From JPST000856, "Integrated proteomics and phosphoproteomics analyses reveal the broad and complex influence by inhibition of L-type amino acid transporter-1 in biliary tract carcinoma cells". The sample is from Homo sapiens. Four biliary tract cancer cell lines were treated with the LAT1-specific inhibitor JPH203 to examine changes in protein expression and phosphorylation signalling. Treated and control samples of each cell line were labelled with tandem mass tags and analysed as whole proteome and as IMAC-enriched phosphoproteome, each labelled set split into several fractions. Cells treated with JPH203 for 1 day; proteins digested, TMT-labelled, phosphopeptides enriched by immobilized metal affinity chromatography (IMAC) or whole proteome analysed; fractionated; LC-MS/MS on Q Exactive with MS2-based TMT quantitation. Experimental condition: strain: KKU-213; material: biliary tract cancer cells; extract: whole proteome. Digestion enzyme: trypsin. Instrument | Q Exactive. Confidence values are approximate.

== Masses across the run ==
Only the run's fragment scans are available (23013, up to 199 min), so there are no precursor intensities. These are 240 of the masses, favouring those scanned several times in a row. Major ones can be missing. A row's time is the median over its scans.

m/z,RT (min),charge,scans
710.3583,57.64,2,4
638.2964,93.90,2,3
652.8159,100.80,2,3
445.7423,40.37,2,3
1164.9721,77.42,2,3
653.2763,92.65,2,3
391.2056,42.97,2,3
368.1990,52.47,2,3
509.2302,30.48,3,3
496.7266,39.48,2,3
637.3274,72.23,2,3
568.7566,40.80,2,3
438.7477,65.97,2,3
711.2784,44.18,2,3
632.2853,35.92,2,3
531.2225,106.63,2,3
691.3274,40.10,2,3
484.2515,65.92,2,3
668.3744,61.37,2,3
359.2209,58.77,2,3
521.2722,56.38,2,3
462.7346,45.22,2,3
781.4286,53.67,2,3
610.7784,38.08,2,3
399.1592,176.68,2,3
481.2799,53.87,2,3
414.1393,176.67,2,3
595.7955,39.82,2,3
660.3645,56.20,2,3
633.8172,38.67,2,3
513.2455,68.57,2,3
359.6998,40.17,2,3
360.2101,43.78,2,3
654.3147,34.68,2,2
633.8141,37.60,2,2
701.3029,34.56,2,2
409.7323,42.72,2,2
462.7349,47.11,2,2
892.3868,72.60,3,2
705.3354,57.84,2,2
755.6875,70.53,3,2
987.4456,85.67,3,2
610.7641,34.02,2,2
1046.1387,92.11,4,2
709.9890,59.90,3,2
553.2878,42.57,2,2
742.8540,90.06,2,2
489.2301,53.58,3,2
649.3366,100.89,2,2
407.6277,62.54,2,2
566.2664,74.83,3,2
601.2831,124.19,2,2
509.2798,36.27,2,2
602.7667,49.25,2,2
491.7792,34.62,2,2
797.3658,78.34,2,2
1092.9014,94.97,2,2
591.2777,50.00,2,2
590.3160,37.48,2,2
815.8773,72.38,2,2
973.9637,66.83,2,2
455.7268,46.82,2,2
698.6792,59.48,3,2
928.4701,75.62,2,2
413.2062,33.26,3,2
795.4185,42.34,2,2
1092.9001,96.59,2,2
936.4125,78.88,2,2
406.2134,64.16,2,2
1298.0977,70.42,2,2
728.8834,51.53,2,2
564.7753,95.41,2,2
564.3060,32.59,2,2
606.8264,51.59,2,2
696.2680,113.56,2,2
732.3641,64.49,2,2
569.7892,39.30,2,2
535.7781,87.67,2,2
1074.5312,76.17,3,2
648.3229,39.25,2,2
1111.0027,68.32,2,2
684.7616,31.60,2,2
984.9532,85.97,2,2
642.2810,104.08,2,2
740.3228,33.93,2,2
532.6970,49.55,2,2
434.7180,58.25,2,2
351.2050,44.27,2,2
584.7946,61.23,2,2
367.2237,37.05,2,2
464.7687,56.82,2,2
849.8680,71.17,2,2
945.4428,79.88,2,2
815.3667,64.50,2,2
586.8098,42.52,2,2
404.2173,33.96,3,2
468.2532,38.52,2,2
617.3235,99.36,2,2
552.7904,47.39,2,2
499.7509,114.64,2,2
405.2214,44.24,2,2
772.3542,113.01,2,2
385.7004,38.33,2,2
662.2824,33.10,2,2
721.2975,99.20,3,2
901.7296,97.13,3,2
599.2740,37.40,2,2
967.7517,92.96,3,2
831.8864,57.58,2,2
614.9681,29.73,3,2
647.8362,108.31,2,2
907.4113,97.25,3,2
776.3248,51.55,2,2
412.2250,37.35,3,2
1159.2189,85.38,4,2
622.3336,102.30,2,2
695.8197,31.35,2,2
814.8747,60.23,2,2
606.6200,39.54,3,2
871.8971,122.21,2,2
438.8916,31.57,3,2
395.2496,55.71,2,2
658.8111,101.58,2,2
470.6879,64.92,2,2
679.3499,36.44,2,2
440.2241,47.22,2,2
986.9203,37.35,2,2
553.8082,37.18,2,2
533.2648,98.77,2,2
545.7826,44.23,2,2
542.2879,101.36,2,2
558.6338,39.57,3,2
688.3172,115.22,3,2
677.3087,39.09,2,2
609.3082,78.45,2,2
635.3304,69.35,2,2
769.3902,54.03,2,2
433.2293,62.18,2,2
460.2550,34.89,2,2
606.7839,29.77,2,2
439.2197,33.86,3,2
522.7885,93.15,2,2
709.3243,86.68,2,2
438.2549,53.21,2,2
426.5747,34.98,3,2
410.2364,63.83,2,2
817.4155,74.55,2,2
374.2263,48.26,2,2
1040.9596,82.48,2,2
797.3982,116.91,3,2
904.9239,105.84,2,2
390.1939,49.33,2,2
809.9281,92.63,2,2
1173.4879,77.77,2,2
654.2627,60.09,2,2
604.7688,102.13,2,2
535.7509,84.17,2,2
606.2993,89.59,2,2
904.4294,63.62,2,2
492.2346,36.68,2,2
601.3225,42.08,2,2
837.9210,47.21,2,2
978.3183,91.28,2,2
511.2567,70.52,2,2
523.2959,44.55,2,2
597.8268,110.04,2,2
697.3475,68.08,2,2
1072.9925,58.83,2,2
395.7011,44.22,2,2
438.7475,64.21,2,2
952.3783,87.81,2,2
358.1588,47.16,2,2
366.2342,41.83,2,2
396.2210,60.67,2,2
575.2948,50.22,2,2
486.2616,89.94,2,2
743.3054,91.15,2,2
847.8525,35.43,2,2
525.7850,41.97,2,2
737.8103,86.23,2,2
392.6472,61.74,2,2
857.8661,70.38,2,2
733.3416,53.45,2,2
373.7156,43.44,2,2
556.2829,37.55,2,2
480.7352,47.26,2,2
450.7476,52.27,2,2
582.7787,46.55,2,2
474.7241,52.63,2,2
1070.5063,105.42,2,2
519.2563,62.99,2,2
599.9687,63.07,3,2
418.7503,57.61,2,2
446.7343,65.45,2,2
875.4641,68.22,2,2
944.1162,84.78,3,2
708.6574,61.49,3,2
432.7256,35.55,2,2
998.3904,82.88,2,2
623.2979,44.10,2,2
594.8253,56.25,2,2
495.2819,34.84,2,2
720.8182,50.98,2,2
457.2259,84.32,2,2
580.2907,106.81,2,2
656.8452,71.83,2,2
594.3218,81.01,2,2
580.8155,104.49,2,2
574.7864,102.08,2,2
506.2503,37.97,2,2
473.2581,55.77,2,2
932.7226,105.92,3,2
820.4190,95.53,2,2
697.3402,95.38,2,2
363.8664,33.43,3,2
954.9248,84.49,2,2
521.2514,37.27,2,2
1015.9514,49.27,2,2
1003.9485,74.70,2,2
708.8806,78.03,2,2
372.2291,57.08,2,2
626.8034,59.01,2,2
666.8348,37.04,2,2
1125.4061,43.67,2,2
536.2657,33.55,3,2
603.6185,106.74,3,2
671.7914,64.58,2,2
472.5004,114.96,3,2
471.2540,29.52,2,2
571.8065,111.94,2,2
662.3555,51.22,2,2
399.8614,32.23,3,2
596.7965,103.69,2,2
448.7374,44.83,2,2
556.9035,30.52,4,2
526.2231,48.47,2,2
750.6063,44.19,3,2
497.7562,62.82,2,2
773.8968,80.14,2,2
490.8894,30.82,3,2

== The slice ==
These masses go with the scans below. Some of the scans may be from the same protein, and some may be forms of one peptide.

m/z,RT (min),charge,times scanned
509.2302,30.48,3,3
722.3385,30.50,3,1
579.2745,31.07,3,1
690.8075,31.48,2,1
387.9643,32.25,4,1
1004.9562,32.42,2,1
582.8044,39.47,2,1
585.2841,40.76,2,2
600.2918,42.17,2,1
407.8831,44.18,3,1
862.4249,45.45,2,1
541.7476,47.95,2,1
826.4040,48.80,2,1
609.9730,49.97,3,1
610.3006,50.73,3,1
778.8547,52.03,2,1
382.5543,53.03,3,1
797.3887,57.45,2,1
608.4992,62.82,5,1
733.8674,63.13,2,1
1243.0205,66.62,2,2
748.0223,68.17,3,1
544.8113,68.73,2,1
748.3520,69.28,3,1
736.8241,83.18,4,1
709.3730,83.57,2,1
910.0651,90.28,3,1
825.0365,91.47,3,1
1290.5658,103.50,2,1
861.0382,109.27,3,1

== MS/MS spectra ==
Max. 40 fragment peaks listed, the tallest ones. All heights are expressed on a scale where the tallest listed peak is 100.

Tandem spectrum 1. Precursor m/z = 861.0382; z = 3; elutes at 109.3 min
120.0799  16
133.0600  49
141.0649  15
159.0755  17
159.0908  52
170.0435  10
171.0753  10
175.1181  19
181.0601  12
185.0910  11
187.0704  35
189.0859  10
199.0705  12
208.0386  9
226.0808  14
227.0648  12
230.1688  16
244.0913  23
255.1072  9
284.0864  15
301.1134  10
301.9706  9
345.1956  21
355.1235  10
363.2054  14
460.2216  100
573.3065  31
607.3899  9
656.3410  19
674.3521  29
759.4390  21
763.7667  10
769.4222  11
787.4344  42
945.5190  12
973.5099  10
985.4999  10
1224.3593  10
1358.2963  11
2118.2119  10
What each peak is: 133.06 is y1 | 345.20 is b1 | 460.22 is b2 | 573.31 is b3 | 674.35 is b4 | 787.43 is b5 | 973.51 is b6 | 244.09 is y2-H2O | 301.11 is y3-H2O | 656.34 is b4-H2O | 769.42 is b5-H2O | 759.44 is a5 | 945.52 is a6 | 159.08 is EG-CO internal | 171.08 is TS-H2O internal | 187.07 is EG internal | 189.09 is TS internal | 159.09 is immonium W | 230.17 is cleaved tag
Suggested sequence: [TMT6plex]-DN[Deamidated]LTLWTSENQGDEGDAGEGEN (fairly confident, 90%)

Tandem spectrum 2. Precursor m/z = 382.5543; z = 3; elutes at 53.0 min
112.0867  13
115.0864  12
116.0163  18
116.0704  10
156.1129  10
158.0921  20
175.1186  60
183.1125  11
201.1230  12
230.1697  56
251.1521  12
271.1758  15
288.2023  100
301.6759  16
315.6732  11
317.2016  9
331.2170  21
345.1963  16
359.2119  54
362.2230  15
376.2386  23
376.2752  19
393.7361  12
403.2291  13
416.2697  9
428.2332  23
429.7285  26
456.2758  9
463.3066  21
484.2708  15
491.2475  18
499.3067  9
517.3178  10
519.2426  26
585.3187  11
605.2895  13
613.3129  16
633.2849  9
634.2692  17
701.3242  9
What each peak is: 175.12 is y1 | 288.20 is y2 | 403.23 is y3 | 345.20 is b1 | 251.15 is b2++ | 315.67 is b3++ | 429.73 is b5++ | 158.09 is y1-NH3 | 271.18 is y2-NH3 | 484.27 is b2-NH3 | 613.31 is b3-NH3 | 317.20 is a1 | 112.09 is immonium R-NH3 | 230.17 is cleaved tag
Suggested sequence: [TMT6plex]-DRELDLR (confident, 99%)

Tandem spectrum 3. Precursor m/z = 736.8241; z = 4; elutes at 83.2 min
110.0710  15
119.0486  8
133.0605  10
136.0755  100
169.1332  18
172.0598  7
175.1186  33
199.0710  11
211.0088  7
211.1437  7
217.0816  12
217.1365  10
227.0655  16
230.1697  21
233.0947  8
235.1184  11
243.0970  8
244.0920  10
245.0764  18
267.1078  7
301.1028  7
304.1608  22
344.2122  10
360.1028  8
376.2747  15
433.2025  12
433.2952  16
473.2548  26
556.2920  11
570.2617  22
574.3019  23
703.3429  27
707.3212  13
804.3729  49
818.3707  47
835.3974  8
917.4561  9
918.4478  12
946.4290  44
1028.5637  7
What each peak is: 175.12 is y1 | 304.16 is y2 | 433.20 is y3 | 570.26 is y4 | 707.32 is y5 | 804.37 is y6 | 917.46 is y7 | 344.21 is b1 | 473.25 is b2 | 574.30 is b3 | 703.34 is b4 | 818.37 is b5 | 946.43 is b6 | 556.29 is b3-H2O | 211.14 is LP internal | 217.08 is ED-CO internal | 227.07 is ED-H2O internal | 235.12 is PH internal | 244.09 is DQ internal | 245.08 is ED internal | 267.11 is HE internal | 360.10 is DED internal | 110.07 is immonium H | 136.08 is immonium Y | 230.17 is cleaved tag
Suggested sequence: [TMT6plex]-NETEDQYALMEDEDDLPHHEER (confident, 99%)

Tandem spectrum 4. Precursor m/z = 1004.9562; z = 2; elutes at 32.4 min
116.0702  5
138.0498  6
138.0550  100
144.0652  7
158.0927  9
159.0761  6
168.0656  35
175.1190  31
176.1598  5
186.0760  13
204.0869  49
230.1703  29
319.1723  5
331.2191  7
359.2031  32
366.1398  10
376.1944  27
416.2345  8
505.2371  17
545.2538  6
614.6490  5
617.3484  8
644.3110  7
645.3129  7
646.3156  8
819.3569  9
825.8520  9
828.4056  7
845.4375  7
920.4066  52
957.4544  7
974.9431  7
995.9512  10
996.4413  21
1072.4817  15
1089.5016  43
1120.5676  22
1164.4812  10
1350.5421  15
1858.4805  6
What each peak is: 175.12 is y1 | 319.17 is y3 | 376.19 is y4 | 505.24 is y5 | 819.36 is y8 | 920.41 is y9 | 1164.48 is y11 | 1350.54 is y13 | 825.85 is y16++ | 416.23 is b2 | 845.44 is b6 | 1089.50 is b8 | 545.25 is b8++ | 158.09 is y1-NH3 | 828.41 is b6-NH3 | 957.45 is b7-NH3 | 1072.48 is b8-NH3 | 331.22 is a1 | 995.95 is parent-H2O++ | 996.44 is parent-NH3++ | 159.08 is TG internal | 230.17 is cleaved tag
Suggested sequence: [TMT6plex]-EGSRGEEDTGQEEGGSR (confident, 99%)

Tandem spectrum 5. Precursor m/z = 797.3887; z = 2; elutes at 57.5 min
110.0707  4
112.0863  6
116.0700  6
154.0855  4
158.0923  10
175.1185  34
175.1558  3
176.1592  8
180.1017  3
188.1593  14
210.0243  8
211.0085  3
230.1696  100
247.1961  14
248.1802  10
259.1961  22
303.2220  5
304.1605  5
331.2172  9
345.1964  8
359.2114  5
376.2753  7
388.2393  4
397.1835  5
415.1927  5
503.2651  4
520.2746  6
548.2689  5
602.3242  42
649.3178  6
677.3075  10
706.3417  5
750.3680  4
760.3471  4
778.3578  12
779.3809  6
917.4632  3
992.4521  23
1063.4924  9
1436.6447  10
What each peak is: 175.12 is y1 | 304.16 is y2 | 602.32 is y5 | 917.46 is y8 | 331.22 is b1 | 388.24 is b2 | 548.27 is b3 | 677.31 is b4 | 778.36 is b5 | 992.45 is b7 | 1063.49 is b8 | 158.09 is y1-NH3 | 415.19 is y3-NH3 | 760.35 is b5-H2O | 303.22 is a1 | 520.27 is a3 | 649.32 is a4 | 750.37 is a5 | 112.09 is immonium R-NH3 | 230.17 is cleaved tag
Suggested sequence: [TMT6plex]-TGC[Carbamidomethyl]ETVDAVQER (confident, 99%)

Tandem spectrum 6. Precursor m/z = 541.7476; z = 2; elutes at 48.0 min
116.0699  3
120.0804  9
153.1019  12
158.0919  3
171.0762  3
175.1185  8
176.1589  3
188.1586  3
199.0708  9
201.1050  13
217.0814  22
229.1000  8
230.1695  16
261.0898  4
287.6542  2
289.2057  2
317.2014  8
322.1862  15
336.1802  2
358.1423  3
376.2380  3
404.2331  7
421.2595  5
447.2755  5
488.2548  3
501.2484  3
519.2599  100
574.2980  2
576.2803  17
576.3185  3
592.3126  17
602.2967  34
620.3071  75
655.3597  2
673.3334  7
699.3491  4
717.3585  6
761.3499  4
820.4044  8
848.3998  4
What each peak is: 317.20 is b1 | 404.23 is b2 | 519.26 is b3 | 620.31 is b4 | 717.36 is b5 | 848.40 is b6 | 217.08 is y2-H2O | 501.25 is b3-H2O | 602.30 is b4-H2O | 699.35 is b5-H2O | 289.21 is a1 | 376.24 is a2 | 592.31 is a4 | 820.40 is a6 | 201.11 is PM-CO internal | 229.10 is PM internal | 261.09 is ME internal | 358.14 is PME internal | 230.17 is cleaved tag
Suggested sequence: [TMT6plex]-SSDTPMES (confident, 99%)

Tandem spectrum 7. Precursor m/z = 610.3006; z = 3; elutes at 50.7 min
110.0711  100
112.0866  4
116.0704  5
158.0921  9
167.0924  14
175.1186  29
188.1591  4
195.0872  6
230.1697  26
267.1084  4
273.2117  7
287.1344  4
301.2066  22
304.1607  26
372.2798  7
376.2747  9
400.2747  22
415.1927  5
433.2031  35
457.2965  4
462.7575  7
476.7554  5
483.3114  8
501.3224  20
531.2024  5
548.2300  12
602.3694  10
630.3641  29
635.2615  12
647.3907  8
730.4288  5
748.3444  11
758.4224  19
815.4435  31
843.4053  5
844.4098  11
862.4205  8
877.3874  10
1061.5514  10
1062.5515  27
What each peak is: 175.12 is y1 | 304.16 is y2 | 433.20 is y3 | 548.23 is y4 | 635.26 is y5 | 748.34 is y6 | 877.39 is y7 | 301.21 is b1 | 400.27 is b2 | 501.32 is b3 | 630.36 is b4 | 758.42 is b5 | 815.44 is b6 | 476.76 is b7++ | 158.09 is y1-NH3 | 287.13 is y2-NH3 | 415.19 is y3-H2O | 531.20 is y4-NH3 | 483.31 is b3-H2O | 273.21 is a1 | 372.28 is a2 | 602.37 is a4 | 730.43 is a5 | 167.09 is GH-CO internal | 195.09 is GH internal | 267.11 is HE internal | 110.07 is immonium H | 112.09 is immonium R-NH3 | 230.17 is cleaved tag
Suggested sequence: [TMT6plex]-AVTEQGHELSN[Deamidated]EER (confident, 99%)

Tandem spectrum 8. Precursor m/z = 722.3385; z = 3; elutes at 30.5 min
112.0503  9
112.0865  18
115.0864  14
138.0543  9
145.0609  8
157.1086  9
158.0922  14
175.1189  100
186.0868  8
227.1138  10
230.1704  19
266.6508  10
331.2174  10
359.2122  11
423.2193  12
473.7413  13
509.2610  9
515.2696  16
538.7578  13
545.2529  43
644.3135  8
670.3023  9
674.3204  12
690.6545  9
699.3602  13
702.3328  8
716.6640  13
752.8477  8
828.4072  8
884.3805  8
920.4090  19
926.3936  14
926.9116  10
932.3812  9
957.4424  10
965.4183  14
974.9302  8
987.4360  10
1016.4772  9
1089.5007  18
Compared with scan 4, the neutral mass is about 156.10 Da heavier. Recurring here: scan 4's b8, b8++ and y1.
What each peak is: 175.12 is y1 | 331.22 is y2 | 266.65 is y5++ | 538.76 is y10++ | 359.21 is b1 | 423.22 is b6++ | 1089.50 is b8 | 545.25 is b8++ | 157.11 is y1-H2O | 158.09 is y1-NH3 | 515.27 is y5-NH3 | 644.31 is y6-NH3 | 699.36 is b5-NH3 | 828.41 is b6-NH3 | 957.44 is b7-NH3 | 987.44 is b17-NH3++ | 716.66 is parent-NH3+++ | 145.06 is GS internal | 186.09 is GQ internal | 112.09 is immonium R-NH3 | 230.17 is cleaved tag
Suggested sequence: [TMT6plex]-EGSRGEEDTGQEEGGSRR (fairly confident, 90%)

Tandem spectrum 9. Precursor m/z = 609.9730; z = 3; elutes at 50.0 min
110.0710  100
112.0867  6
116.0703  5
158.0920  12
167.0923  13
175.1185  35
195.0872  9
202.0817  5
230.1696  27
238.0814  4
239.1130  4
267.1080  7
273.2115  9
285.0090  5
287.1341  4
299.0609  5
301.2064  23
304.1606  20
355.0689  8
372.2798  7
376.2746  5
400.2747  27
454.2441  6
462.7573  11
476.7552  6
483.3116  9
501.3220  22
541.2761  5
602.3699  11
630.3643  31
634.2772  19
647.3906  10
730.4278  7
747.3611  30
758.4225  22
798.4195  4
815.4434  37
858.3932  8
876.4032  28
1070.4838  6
Against scan 7, the neutral mass is about 0.98 Da lighter. Shared peaks include scan 7's b2, b3, b4, b5, b6, b7++, y1 and y2. Moved by the same mass: that scan's y5 to 634.28, y6 to 747.36, y7 to 876.40.
What each peak is: 175.12 is y1 | 304.16 is y2 | 634.28 is y5 | 747.36 is y6 | 876.40 is y7 | 1070.48 is y9 | 301.21 is b1 | 400.27 is b2 | 501.32 is b3 | 630.36 is b4 | 758.42 is b5 | 815.44 is b6 | 476.76 is b7++ | 541.28 is b8++ | 158.09 is y1-NH3 | 287.13 is y2-NH3 | 858.39 is y7-H2O | 483.31 is b3-H2O | 798.42 is b6-NH3 | 273.21 is a1 | 372.28 is a2 | 602.37 is a4 | 730.43 is a5 | 167.09 is GH-CO internal | 195.09 is GH internal | 202.08 is SN internal | 239.11 is HE-CO internal | 267.11 is HE internal | 110.07 is immonium H | 112.09 is immonium R-NH3 | 230.17 is cleaved tag
Suggested sequence: [TMT6plex]-AVTEQGHELSNEER (confident, 99%)

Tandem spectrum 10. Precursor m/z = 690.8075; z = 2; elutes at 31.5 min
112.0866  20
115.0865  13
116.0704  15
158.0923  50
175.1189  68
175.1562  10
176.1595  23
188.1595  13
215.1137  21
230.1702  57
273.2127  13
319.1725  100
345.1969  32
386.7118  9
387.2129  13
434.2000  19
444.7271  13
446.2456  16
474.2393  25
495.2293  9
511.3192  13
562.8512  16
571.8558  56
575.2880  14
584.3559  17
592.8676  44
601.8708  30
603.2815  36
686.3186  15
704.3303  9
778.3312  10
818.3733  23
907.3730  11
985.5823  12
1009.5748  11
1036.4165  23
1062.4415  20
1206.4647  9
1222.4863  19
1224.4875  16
What each peak is: 175.12 is y1 | 319.17 is y3 | 434.20 is y4 | 778.33 is y7 | 907.37 is y8 | 1036.42 is y9 | 345.20 is b1 | 474.24 is b2 | 603.28 is b3 | 704.33 is b4 | 818.37 is b5 | 1062.44 is b7 | 158.09 is y1-NH3 | 215.11 is y2-NH3 | 686.32 is b4-H2O | 446.25 is a2 | 575.29 is a3 | 112.09 is immonium R-NH3 | 230.17 is cleaved tag
Suggested sequence: [TMT6plex]-DEETNEDSGR (confident, 99%)

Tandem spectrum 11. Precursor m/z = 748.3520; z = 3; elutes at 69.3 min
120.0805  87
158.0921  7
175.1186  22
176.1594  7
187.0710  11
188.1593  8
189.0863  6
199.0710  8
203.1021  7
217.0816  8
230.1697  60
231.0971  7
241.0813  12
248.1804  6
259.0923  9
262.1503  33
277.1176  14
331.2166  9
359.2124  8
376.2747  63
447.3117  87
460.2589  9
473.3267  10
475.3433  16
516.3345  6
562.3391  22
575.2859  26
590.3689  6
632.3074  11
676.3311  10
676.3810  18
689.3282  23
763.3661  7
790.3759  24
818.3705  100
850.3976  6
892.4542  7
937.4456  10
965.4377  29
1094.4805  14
What each peak is: 376.27 is y1 | 447.31 is y2 | 562.34 is y3 | 676.38 is y4 | 892.45 is y6 | 331.22 is b1 | 460.26 is b2 | 575.29 is b3 | 632.31 is b4 | 689.33 is b5 | 818.37 is b6 | 965.44 is b7 | 1094.48 is b8 | 790.38 is a6 | 937.45 is a7 | 187.07 is GE internal | 189.09 is SE-CO internal | 199.07 is SE-H2O internal | 217.08 is SE internal | 231.10 is EE-CO internal | 241.08 is EE-H2O internal | 259.09 is EE internal | 277.12 is EF internal | 120.08 is immonium F | 230.17 is cleaved tag
Suggested sequence: [TMT6plex]-TEDGGEFEEGASENN[Deamidated]AK[TMT6plex] (confident, 99%)

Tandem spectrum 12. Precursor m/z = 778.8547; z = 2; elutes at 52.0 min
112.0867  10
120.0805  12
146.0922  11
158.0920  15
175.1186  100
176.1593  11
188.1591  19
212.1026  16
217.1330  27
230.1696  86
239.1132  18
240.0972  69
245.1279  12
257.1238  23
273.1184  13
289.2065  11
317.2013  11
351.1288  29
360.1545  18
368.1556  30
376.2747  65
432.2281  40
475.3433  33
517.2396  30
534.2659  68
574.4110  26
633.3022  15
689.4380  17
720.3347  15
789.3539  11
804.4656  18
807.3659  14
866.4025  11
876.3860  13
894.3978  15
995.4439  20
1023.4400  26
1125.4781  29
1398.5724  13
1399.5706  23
What each peak is: 175.12 is y1 | 534.27 is y4 | 1125.48 is y11 | 317.20 is b1 | 432.23 is b2 | 633.30 is b5 | 720.33 is b6 | 807.37 is b7 | 894.40 is b8 | 1023.44 is b9 | 158.09 is y1-NH3 | 273.12 is y2-NH3 | 517.24 is y4-NH3 | 789.35 is b7-H2O | 876.39 is b8-H2O | 289.21 is a1 | 866.40 is a8 | 995.44 is a9 | 217.13 is PF-CO internal | 245.13 is PF internal | 360.15 is PFD internal | 112.09 is immonium R-NH3 | 120.08 is immonium F | 230.17 is cleaved tag
Suggested sequence: [TMT6plex]-SDSGGSSSEPFDR (confident, 99%)

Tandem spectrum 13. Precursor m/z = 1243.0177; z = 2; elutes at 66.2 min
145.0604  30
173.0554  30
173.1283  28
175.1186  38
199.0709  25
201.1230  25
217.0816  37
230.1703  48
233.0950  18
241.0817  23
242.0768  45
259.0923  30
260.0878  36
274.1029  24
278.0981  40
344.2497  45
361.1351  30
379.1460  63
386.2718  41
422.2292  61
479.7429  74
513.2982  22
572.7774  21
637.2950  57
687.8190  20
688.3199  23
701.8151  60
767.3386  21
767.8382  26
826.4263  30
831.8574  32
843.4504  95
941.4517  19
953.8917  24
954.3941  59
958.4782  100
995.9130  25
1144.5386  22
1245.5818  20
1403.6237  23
What each peak is: 278.10 is y3 | 379.15 is y4 | 386.27 is b1 | 843.45 is b6 | 958.48 is b7 | 1144.54 is b9 | 637.30 is b10++ | 701.82 is b11++ | 767.34 is b12++ | 831.86 is b13++ | 953.89 is b15++ | 145.06 is y2-H2O | 260.09 is y3-H2O | 361.14 is y4-H2O | 513.30 is b3-NH3 | 826.43 is b6-NH3 | 941.45 is b7-NH3 | 995.91 is b16-NH3++ | 173.06 is DG internal | 173.13 is TV-CO internal | 199.07 is TD-H2O internal | 201.12 is TV internal | 217.08 is TD internal | 241.08 is EE-H2O internal | 259.09 is EE internal | 274.10 is TN[Deamidated]G internal | 230.17 is cleaved tag | 767.84 is b12++ isotope
Suggested sequence: [TMT6plex]-RSGPTDDGEEEMEEDTVTN[Deamidated]GS (fairly confident, 90%)

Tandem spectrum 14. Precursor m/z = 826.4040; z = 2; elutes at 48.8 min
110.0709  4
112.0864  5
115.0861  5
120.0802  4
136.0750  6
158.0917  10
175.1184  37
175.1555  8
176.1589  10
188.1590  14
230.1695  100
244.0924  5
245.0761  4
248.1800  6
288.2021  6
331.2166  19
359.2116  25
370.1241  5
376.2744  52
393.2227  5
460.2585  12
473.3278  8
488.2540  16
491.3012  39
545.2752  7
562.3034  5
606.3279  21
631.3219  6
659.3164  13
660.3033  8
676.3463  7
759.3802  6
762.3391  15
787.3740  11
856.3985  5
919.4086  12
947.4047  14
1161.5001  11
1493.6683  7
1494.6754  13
What each peak is: 376.27 is y1 | 491.30 is y2 | 606.33 is y3 | 359.21 is b1 | 488.25 is b2 | 545.28 is b3 | 659.32 is b4 | 787.37 is b5 | 947.40 is b6 | 1161.50 is b8 | 331.22 is a1 | 460.26 is a2 | 631.32 is a4 | 759.38 is a5 | 919.41 is a6 | 230.17 is cleaved tag
Suggested sequence: [TMT6plex]-EEGNQC[Carbamidomethyl]VN[Deamidated]DK[TMT6plex] (confident, 99%)

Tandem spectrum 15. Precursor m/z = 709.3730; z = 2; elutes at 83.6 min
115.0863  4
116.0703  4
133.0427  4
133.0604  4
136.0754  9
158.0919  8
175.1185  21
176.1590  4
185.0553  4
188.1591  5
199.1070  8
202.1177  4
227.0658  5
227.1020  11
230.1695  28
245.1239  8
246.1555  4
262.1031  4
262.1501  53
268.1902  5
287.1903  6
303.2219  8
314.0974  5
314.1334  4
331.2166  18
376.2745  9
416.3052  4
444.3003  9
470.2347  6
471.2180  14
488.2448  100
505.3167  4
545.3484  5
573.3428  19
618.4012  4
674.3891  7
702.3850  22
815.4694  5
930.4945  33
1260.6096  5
What each peak is: 175.12 is y1 | 262.15 is y2 | 488.24 is y4 | 331.22 is b1 | 444.30 is b2 | 573.34 is b3 | 702.39 is b4 | 815.47 is b5 | 930.49 is b6 | 158.09 is y1-NH3 | 245.12 is y2-NH3 | 470.23 is y4-H2O | 471.22 is y4-NH3 | 303.22 is a1 | 416.31 is a2 | 545.35 is a3 | 674.39 is a4 | 199.11 is PE-CO internal | 227.10 is PE internal | 314.13 is PES internal | 230.17 is cleaved tag
Suggested sequence: [TMT6plex]-TLEELDPESR (confident, 99%)

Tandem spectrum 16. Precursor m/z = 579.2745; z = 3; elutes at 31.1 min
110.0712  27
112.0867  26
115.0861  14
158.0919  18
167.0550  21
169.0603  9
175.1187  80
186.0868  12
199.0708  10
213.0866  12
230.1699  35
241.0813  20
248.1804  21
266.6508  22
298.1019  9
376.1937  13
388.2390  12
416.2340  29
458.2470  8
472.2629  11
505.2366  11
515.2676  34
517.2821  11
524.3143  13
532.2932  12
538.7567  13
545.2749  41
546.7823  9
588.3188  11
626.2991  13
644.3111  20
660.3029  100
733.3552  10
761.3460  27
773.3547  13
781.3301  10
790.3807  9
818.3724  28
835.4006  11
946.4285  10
Against scan 8, this peptide measures about 429.19 Da lighter. Recurring here: that scan's y1, y5++ and y10++. Shifted by that mass: that scan's b8 to 660.30 (b4 here).
What each peak is: 175.12 is y1 | 532.29 is y5 | 266.65 is y5++ | 790.38 is y7 | 538.76 is y10++ | 416.23 is b2 | 545.27 is b3 | 660.30 is b4 | 761.35 is b5 | 818.37 is b6 | 946.43 is b7 | 158.09 is y1-NH3 | 458.25 is y4-NH3 | 515.27 is y5-NH3 | 644.31 is y6-NH3 | 773.35 is y7-NH3 | 388.24 is a2 | 517.28 is a3 | 733.36 is a5 | 186.09 is GQ internal | 112.09 is immonium R-NH3 | 230.17 is cleaved tag
Suggested sequence: [TMT6plex]-GEEDTGQEEGGSRR (confident, 99%)

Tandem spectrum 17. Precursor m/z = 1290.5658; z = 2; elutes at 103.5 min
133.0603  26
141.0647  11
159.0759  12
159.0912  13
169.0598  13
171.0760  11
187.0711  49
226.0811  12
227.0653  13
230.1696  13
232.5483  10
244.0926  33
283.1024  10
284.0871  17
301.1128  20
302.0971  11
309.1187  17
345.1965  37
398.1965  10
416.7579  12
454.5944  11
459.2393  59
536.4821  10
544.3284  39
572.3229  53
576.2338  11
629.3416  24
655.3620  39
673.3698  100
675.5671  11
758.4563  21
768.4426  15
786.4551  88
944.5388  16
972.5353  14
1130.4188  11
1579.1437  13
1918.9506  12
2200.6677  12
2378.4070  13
Relative to scan 1, this peptide measures about 0.98 Da lighter. The peaks in common include scan 1's b1 and y1. Shifted by that mass: that scan's b2 to 459.24, b3 to 572.32, b4 to 673.37, b5 to 786.46, b6 to 972.54.
What each peak is: 133.06 is y1 | 345.20 is b1 | 459.24 is b2 | 572.32 is b3 | 673.37 is b4 | 786.46 is b5 | 972.54 is b6 | 244.09 is y2-H2O | 301.11 is y3-H2O | 302.10 is y3-NH3 | 655.36 is b4-H2O | 768.44 is b5-H2O | 544.33 is a3 | 758.46 is a5 | 944.54 is a6 | 159.08 is EG-CO internal | 169.06 is EG-H2O internal | 187.07 is EG internal | 159.09 is immonium W | 230.17 is cleaved tag
Suggested sequence: [TMT6plex]-DNLTLWTSENQGDEGDAGEGEN (fairly confident, 90%)

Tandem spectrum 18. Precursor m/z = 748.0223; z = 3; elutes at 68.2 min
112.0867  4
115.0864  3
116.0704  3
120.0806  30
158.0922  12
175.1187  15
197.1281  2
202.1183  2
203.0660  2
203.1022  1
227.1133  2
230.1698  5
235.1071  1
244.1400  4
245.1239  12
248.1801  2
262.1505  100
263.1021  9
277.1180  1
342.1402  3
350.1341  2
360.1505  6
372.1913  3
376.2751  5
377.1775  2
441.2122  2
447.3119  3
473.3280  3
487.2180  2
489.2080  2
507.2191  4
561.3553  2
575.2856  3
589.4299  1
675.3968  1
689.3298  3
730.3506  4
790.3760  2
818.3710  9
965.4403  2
Relative to scan 11, the neutral mass is about 0.99 Da lighter. The peaks in common include scan 11's b3, b5, b6, b7, y1 and y2. Moved by the same mass: scan 11's y3 to 561.36, y4 to 675.40.
What each peak is: 376.28 is y1 | 447.31 is y2 | 561.36 is y3 | 675.40 is y4 | 575.29 is b3 | 689.33 is b5 | 818.37 is b6 | 965.44 is b7 | 790.38 is a6 | 120.08 is immonium F | 230.17 is cleaved tag
Suggested sequence: [TMT6plex]-TEDGGEFEEGASENNAK[TMT6plex] (confident, 99%)

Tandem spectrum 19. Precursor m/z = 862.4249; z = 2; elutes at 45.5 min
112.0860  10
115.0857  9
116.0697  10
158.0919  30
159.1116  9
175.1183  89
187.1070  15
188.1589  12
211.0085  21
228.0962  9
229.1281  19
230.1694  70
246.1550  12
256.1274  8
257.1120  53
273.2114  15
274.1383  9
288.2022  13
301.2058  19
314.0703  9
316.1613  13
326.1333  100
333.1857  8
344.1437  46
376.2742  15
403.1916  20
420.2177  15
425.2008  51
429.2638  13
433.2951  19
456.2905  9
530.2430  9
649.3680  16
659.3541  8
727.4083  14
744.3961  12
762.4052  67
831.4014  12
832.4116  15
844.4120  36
What each peak is: 376.27 is y1 | 433.30 is y2 | 649.37 is y4 | 301.21 is b1 | 429.26 is b2 | 659.35 is b4 | 831.40 is b6 | 273.21 is a1 | 230.17 is cleaved tag
Suggested sequence: [TMT6plex]-AQTEGN[Deamidated]EDSEGK[TMT6plex] (fairly confident, 85%)

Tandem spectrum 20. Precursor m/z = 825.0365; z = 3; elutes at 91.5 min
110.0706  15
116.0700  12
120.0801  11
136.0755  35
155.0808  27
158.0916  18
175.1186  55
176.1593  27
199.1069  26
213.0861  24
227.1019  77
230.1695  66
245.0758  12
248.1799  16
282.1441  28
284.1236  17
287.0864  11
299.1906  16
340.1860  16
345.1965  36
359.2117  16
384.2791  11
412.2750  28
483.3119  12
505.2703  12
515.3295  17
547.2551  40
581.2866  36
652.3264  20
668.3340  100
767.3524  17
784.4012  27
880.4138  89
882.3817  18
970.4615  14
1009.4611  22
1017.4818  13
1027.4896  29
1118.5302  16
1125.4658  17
What each peak is: 175.12 is y1 | 505.27 is y5 | 668.33 is y6 | 880.41 is y8 | 1009.46 is y9 | 581.29 is b3 | 652.33 is b4 | 767.35 is b5 | 882.38 is b6 | 1125.47 is b9 | 158.09 is y1-NH3 | 412.28 is b2-H3PO4 | 483.31 is b3-H3PO4 | 784.40 is b6-H3PO4 | 970.46 is b8-H3PO4 | 1027.49 is b9-H3PO4 | 155.08 is GP internal | 199.11 is PE-CO internal | 213.09 is PD internal | 227.10 is PE internal | 245.08 is DE internal | 284.12 is GPE internal | 340.19 is PEL internal | 136.08 is immonium Y | 230.17 is cleaved tag
Suggested sequence: [TMT6plex]-S[Phospho]LAADDEGGPELEPDYGTATR (confident, 99%)

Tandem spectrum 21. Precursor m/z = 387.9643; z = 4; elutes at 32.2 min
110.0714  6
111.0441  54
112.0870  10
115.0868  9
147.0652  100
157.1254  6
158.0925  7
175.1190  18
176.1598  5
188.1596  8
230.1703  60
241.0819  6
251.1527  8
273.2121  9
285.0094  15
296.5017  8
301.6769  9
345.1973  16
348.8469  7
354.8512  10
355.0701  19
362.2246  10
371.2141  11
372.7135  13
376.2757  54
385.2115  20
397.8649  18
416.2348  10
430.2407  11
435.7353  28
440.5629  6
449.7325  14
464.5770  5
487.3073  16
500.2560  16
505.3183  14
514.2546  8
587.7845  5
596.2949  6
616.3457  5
What each peak is: 376.28 is y1 | 505.32 is y2 | 345.20 is b1 | 251.15 is b2++ | 348.85 is b6+++ | 487.31 is y2-H2O | 616.35 is y3-H2O | 385.21 is b4-NH3++ | 449.73 is b5-NH3++ | 514.25 is b6-NH3++ | 112.09 is immonium R-NH3 | 230.17 is cleaved tag
Suggested sequence: [TMT6plex]-DREREEEK[TMT6plex] (confident, 98%)

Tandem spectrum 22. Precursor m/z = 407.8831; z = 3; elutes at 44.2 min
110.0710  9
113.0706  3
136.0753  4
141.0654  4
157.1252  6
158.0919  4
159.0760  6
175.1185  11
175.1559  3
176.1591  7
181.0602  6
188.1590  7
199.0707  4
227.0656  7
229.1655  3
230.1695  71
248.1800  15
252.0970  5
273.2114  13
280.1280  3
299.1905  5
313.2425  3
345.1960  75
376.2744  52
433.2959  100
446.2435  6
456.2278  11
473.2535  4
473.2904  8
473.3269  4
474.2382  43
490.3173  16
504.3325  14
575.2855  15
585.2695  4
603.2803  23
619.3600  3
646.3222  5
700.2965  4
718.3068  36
What each peak is: none made
Suggested sequence: not identified

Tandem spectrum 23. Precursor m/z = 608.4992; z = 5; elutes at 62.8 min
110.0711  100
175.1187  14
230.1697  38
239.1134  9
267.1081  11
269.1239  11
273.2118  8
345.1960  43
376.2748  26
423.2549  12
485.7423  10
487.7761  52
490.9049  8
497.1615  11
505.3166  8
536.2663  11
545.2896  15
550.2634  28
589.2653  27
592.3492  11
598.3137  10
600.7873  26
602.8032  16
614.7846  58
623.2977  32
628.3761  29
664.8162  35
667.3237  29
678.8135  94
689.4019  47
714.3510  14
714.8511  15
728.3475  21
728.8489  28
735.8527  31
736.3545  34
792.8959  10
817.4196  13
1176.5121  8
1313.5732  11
What each peak is: 376.27 is y1 | 602.80 is y8++ | 345.20 is b1 | 230.17 is cleaved tag
Suggested sequence: [TMT6plex]-DPDVC[Carbamidomethyl]TDPVQLTTYAMGVNIY[Phospho]K[TMT6plex] (doubtful, 30%); else [TMT6plex]-DPDVC[Carbamidomethyl]TDPVQLTTY[Phospho]AMGVNIYK[TMT6plex] (doubtful, 5%)

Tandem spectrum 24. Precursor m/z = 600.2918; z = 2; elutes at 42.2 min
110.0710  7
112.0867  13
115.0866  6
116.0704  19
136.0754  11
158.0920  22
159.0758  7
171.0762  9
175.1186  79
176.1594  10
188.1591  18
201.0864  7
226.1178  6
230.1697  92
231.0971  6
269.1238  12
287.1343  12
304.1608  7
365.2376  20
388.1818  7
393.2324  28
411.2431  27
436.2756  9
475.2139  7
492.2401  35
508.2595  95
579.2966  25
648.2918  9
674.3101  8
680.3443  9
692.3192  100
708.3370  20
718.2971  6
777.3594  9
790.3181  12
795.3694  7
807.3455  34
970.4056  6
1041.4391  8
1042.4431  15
What each peak is: 175.12 is y1 | 304.16 is y2 | 492.24 is y4 | 692.32 is y6 | 807.35 is y7 | 393.23 is b1 | 508.26 is b2 | 579.30 is b3 | 708.34 is b4 | 795.37 is b5 | 158.09 is y1-NH3 | 287.13 is y2-NH3 | 388.18 is y3-NH3 | 475.21 is y4-NH3 | 674.31 is y6-H2O | 790.32 is y7-NH3 | 777.36 is b5-H2O | 365.24 is a1 | 680.34 is a4 | 201.09 is AE internal | 231.10 is TE internal | 112.09 is immonium R-NH3 | 136.08 is immonium Y | 230.17 is cleaved tag
Suggested sequence: [TMT6plex]-YN[Deamidated]AESTER (confident, 99%)

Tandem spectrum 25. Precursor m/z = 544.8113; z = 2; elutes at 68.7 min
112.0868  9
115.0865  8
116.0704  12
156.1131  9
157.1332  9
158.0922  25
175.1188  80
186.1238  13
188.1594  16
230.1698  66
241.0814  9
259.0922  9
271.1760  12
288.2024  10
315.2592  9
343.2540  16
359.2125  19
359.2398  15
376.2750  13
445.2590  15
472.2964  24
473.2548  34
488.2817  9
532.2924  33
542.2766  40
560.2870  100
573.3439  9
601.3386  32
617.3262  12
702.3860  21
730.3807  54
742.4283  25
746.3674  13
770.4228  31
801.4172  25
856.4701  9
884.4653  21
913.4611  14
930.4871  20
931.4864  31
What each peak is: 175.12 is y1 | 288.20 is y2 | 359.24 is y3 | 488.28 is y4 | 617.33 is y5 | 746.37 is y6 | 343.25 is b1 | 472.30 is b2 | 601.34 is b3 | 730.38 is b4 | 801.42 is b5 | 158.09 is y1-NH3 | 271.18 is y2-NH3 | 315.26 is a1 | 573.34 is a3 | 702.39 is a4 | 112.09 is immonium R-NH3 | 230.17 is cleaved tag
Suggested sequence: [TMT6plex]-LEEEALR (fairly confident, 90%)

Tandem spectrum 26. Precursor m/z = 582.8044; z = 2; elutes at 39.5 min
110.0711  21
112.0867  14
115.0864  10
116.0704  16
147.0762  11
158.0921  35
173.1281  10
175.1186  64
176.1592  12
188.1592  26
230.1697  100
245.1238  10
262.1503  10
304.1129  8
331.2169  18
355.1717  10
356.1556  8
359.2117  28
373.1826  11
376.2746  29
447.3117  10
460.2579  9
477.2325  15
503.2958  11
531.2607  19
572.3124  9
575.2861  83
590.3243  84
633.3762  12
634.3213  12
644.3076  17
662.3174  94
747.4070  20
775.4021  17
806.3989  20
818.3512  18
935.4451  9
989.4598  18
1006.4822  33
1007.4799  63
What each peak is: 175.12 is y1 | 262.15 is y2 | 503.30 is y4 | 590.32 is y5 | 806.40 is y7 | 359.21 is b1 | 460.26 is b2 | 575.29 is b3 | 662.32 is b4 | 775.40 is b5 | 158.09 is y1-NH3 | 245.12 is y2-NH3 | 373.18 is y3-NH3 | 572.31 is y5-H2O | 644.31 is b4-H2O | 331.22 is a1 | 634.32 is a4 | 747.41 is a5 | 304.11 is TDS internal | 112.09 is immonium R-NH3 | 230.17 is cleaved tag
Suggested sequence: [TMT6plex]-ETDSIQSR (confident, 99%)

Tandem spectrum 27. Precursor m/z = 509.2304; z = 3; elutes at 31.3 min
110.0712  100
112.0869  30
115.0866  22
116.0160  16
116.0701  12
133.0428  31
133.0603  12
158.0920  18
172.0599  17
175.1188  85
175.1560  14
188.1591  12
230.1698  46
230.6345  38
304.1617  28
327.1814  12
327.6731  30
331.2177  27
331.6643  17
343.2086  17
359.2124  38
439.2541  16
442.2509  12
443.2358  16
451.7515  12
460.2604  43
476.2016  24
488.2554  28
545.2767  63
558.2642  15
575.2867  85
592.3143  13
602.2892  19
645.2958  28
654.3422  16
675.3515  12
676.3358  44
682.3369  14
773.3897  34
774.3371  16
What each peak is: 175.12 is y1 | 304.16 is y2 | 230.63 is y3++ | 331.66 is y5++ | 476.20 is y7++ | 359.21 is b1 | 460.26 is b2 | 575.29 is b3 | 158.09 is y1-NH3 | 443.24 is y3-NH3 | 645.30 is y5-NH3 | 774.34 is y6-NH3 | 442.25 is b2-H2O | 558.26 is b3-NH3 | 331.22 is a1 | 112.09 is immonium R-NH3 | 133.04 is immonium C(cam) | 230.17 is cleaved tag
Suggested sequence: [TMT6plex]-ETN[Deamidated]C[Carbamidomethyl]ESDRER (fairly confident, 95%)

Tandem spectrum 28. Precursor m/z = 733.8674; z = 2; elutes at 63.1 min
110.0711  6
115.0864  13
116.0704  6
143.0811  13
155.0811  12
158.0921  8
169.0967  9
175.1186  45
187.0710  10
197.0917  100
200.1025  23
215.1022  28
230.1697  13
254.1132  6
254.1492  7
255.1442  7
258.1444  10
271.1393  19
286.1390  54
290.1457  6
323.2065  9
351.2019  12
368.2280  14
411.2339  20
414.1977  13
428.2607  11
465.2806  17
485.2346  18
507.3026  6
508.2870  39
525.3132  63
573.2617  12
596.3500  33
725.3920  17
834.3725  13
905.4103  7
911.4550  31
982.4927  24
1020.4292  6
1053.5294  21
What each peak is: 175.12 is y1 | 428.26 is y4 | 525.31 is y5 | 596.35 is y6 | 725.39 is y7 | 911.46 is y9 | 982.49 is y10 | 1053.53 is y11 | 215.10 is b2 | 286.14 is b3 | 414.20 is b4 | 485.23 is b5 | 158.09 is y1-NH3 | 411.23 is y4-NH3 | 508.29 is y5-NH3 | 197.09 is b2-H2O | 116.07 is a1 | 258.14 is a3 | 115.09 is AA-CO internal | 143.08 is AA internal | 155.08 is PG internal | 169.10 is AP internal | 187.07 is GE internal | 200.10 is AQ internal | 254.15 is PGV internal | 271.14 is AAQ internal | 351.20 is PPGV internal
Suggested sequence: [Acetyl]-TAAQAAGEEAPPGVR (confident, 99%)

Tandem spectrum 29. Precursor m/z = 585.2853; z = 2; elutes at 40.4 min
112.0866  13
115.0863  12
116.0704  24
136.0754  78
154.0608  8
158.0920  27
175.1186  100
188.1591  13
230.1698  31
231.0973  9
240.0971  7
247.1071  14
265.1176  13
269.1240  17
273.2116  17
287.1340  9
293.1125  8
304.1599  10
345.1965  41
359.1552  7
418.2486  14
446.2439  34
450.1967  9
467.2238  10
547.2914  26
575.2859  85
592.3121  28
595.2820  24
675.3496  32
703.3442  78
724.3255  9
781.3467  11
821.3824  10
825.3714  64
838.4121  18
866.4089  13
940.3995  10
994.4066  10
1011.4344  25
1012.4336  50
What each peak is: 175.12 is y1 | 304.16 is y2 | 467.22 is y3 | 595.28 is y4 | 724.33 is y5 | 825.37 is y6 | 345.20 is b1 | 446.24 is b2 | 575.29 is b3 | 703.34 is b4 | 866.41 is b5 | 158.09 is y1-NH3 | 287.13 is y2-NH3 | 450.20 is y3-NH3 | 418.25 is a2 | 547.29 is a3 | 675.35 is a4 | 838.41 is a5 | 231.10 is TE internal | 265.12 is YE-CO internal | 293.11 is YE internal | 359.16 is TEQ internal | 112.09 is immonium R-NH3 | 136.08 is immonium Y | 230.17 is cleaved tag
Suggested sequence: [TMT6plex]-DTEQYER (confident, 99%)

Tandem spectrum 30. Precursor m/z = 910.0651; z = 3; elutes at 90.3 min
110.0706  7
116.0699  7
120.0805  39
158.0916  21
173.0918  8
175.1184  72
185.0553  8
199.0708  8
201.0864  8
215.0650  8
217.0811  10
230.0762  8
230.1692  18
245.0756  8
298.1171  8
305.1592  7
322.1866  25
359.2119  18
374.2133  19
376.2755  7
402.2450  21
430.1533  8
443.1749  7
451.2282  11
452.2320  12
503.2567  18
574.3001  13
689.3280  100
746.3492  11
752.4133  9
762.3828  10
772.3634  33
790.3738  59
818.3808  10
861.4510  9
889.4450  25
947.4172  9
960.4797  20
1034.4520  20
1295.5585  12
What each peak is: 175.12 is y1 | 374.21 is y3 | 503.26 is y4 | 818.38 is y6 | 947.42 is y7 | 1034.45 is y8 | 1295.56 is y11 | 359.21 is b1 | 574.30 is b3 | 689.33 is b4 | 790.37 is b5 | 889.45 is b6 | 960.48 is b7 | 158.09 is y1-NH3 | 772.36 is b5-H2O | 762.38 is a5 | 861.45 is a6 | 173.09 is AE-CO internal | 199.07 is DT-H2O internal | 201.09 is AE internal | 217.08 is DT internal | 230.08 is ND internal | 430.15 is AEND internal | 120.08 is immonium F | 230.17 is cleaved tag
Suggested sequence: [TMT6plex]-ESQDTVAENDDGGFSEEWEAQR (confident, 99%)

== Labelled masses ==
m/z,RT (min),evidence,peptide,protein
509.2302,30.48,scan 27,[TMT6plex]-ETN[Deamidated]C[Carbamidomethyl]ESDRER,HUWE1
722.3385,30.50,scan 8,[TMT6plex]-EGSRGEEDTGQEEGGSRR,HUWE1
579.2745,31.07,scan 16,[TMT6plex]-GEEDTGQEEGGSRR,HUWE1
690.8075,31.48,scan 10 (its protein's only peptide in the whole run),[TMT6plex]-DEETNEDSGR,ERBIN (rests on one peptide)
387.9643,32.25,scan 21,[TMT6plex]-DREREEEK[TMT6plex],IK
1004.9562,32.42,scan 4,[TMT6plex]-EGSRGEEDTGQEEGGSR,HUWE1
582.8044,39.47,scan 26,[TMT6plex]-ETDSIQSR,ROCK2
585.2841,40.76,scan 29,[TMT6plex]-DTEQYER,PWP1
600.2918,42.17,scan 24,[TMT6plex]-YN[Deamidated]AESTER,PSEN1
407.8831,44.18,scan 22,unknown,-
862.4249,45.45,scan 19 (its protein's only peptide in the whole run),[TMT6plex]-AQTEGN[Deamidated]EDSEGK[TMT6plex],STARD7 (rests on one peptide)
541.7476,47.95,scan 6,[TMT6plex]-SSDTPMES,PWP1
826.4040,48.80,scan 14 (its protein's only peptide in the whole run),[TMT6plex]-EEGNQC[Carbamidomethyl]VN[Deamidated]DK[TMT6plex],SPAG1 (rests on one peptide)
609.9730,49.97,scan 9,[TMT6plex]-AVTEQGHELSNEER,YWHAB
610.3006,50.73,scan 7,[TMT6plex]-AVTEQGHELSN[Deamidated]EER,YWHAB
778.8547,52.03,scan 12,[TMT6plex]-SDSGGSSSEPFDR,PRRC2A
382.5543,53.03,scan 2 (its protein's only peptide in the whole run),[TMT6plex]-DRELDLR,SNRPA1 (rests on one peptide)
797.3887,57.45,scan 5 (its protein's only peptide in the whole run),[TMT6plex]-TGC[Carbamidomethyl]ETVDAVQER,SUN1 (or a close relative) (rests on one peptide)
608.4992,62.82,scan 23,[TMT6plex]-DPDVC[Carbamidomethyl]TDPVQLTTYAMGVNIY[Phospho]K[TMT6plex] (only a guess),"MRPL54, if the peptide is right"
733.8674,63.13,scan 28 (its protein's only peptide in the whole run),[Acetyl]-TAAQAAGEEAPPGVR,RHOD (rests on one peptide)
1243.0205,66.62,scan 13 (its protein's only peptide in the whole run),[TMT6plex]-RSGPTDDGEEEMEEDTVTN[Deamidated]GS,SNRPA1 (rests on one peptide)
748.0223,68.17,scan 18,[TMT6plex]-TEDGGEFEEGASENNAK[TMT6plex],HTATSF1
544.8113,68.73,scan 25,[TMT6plex]-LEEEALR,CCDC12
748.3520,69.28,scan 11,[TMT6plex]-TEDGGEFEEGASENN[Deamidated]AK[TMT6plex],HTATSF1
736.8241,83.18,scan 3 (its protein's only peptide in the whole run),[TMT6plex]-NETEDQYALMEDEDDLPHHEER,PIK3R2 (rests on one peptide)
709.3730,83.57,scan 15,[TMT6plex]-TLEELDPESR,MRPL54
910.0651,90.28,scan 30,[TMT6plex]-ESQDTVAENDDGGFSEEWEAQR,PSEN1
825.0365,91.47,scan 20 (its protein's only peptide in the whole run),[TMT6plex]-S[Phospho]LAADDEGGPELEPDYGTATR,ARVCF (rests on one peptide)
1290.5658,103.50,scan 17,[TMT6plex]-DNLTLWTSENQGDEGDAGEGEN,YWHAB
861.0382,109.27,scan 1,[TMT6plex]-DN[Deamidated]LTLWTSENQGDEGDAGEGEN,YWHAB

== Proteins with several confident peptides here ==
- Scans 1, 7, 9 and 17: 2 peptides of 14-3-3 protein beta/alpha (YWHAB, P31946). These scans cover residues 30-43 and 225-246 of its 246 residues.
- Scans 2 and 13: 2 peptides of U2 small nuclear ribonucleoprotein A' (SNRPA1, P09661). These scans cover residues 21-27 and 235-255 of its 255 residues.
- Scans 4, 8, 16 and 27: 4 peptides of E3 ubiquitin-protein ligase HUWE1 (HUWE1, Q7Z6Z7). These scans cover residues 1296-1313 and 3358-3367 of its 4374 residues.
- Scans 6 and 29: 2 peptides of Periodic tryptophan protein 1 homolog (PWP1, Q13610). These scans cover residues 134-140 and 494-501 of its 501 residues.
- Scans 24 and 30: 2 peptides of Presenilin-1 (PSEN1, P49768). These scans cover residues 315-344 of its 467 residues.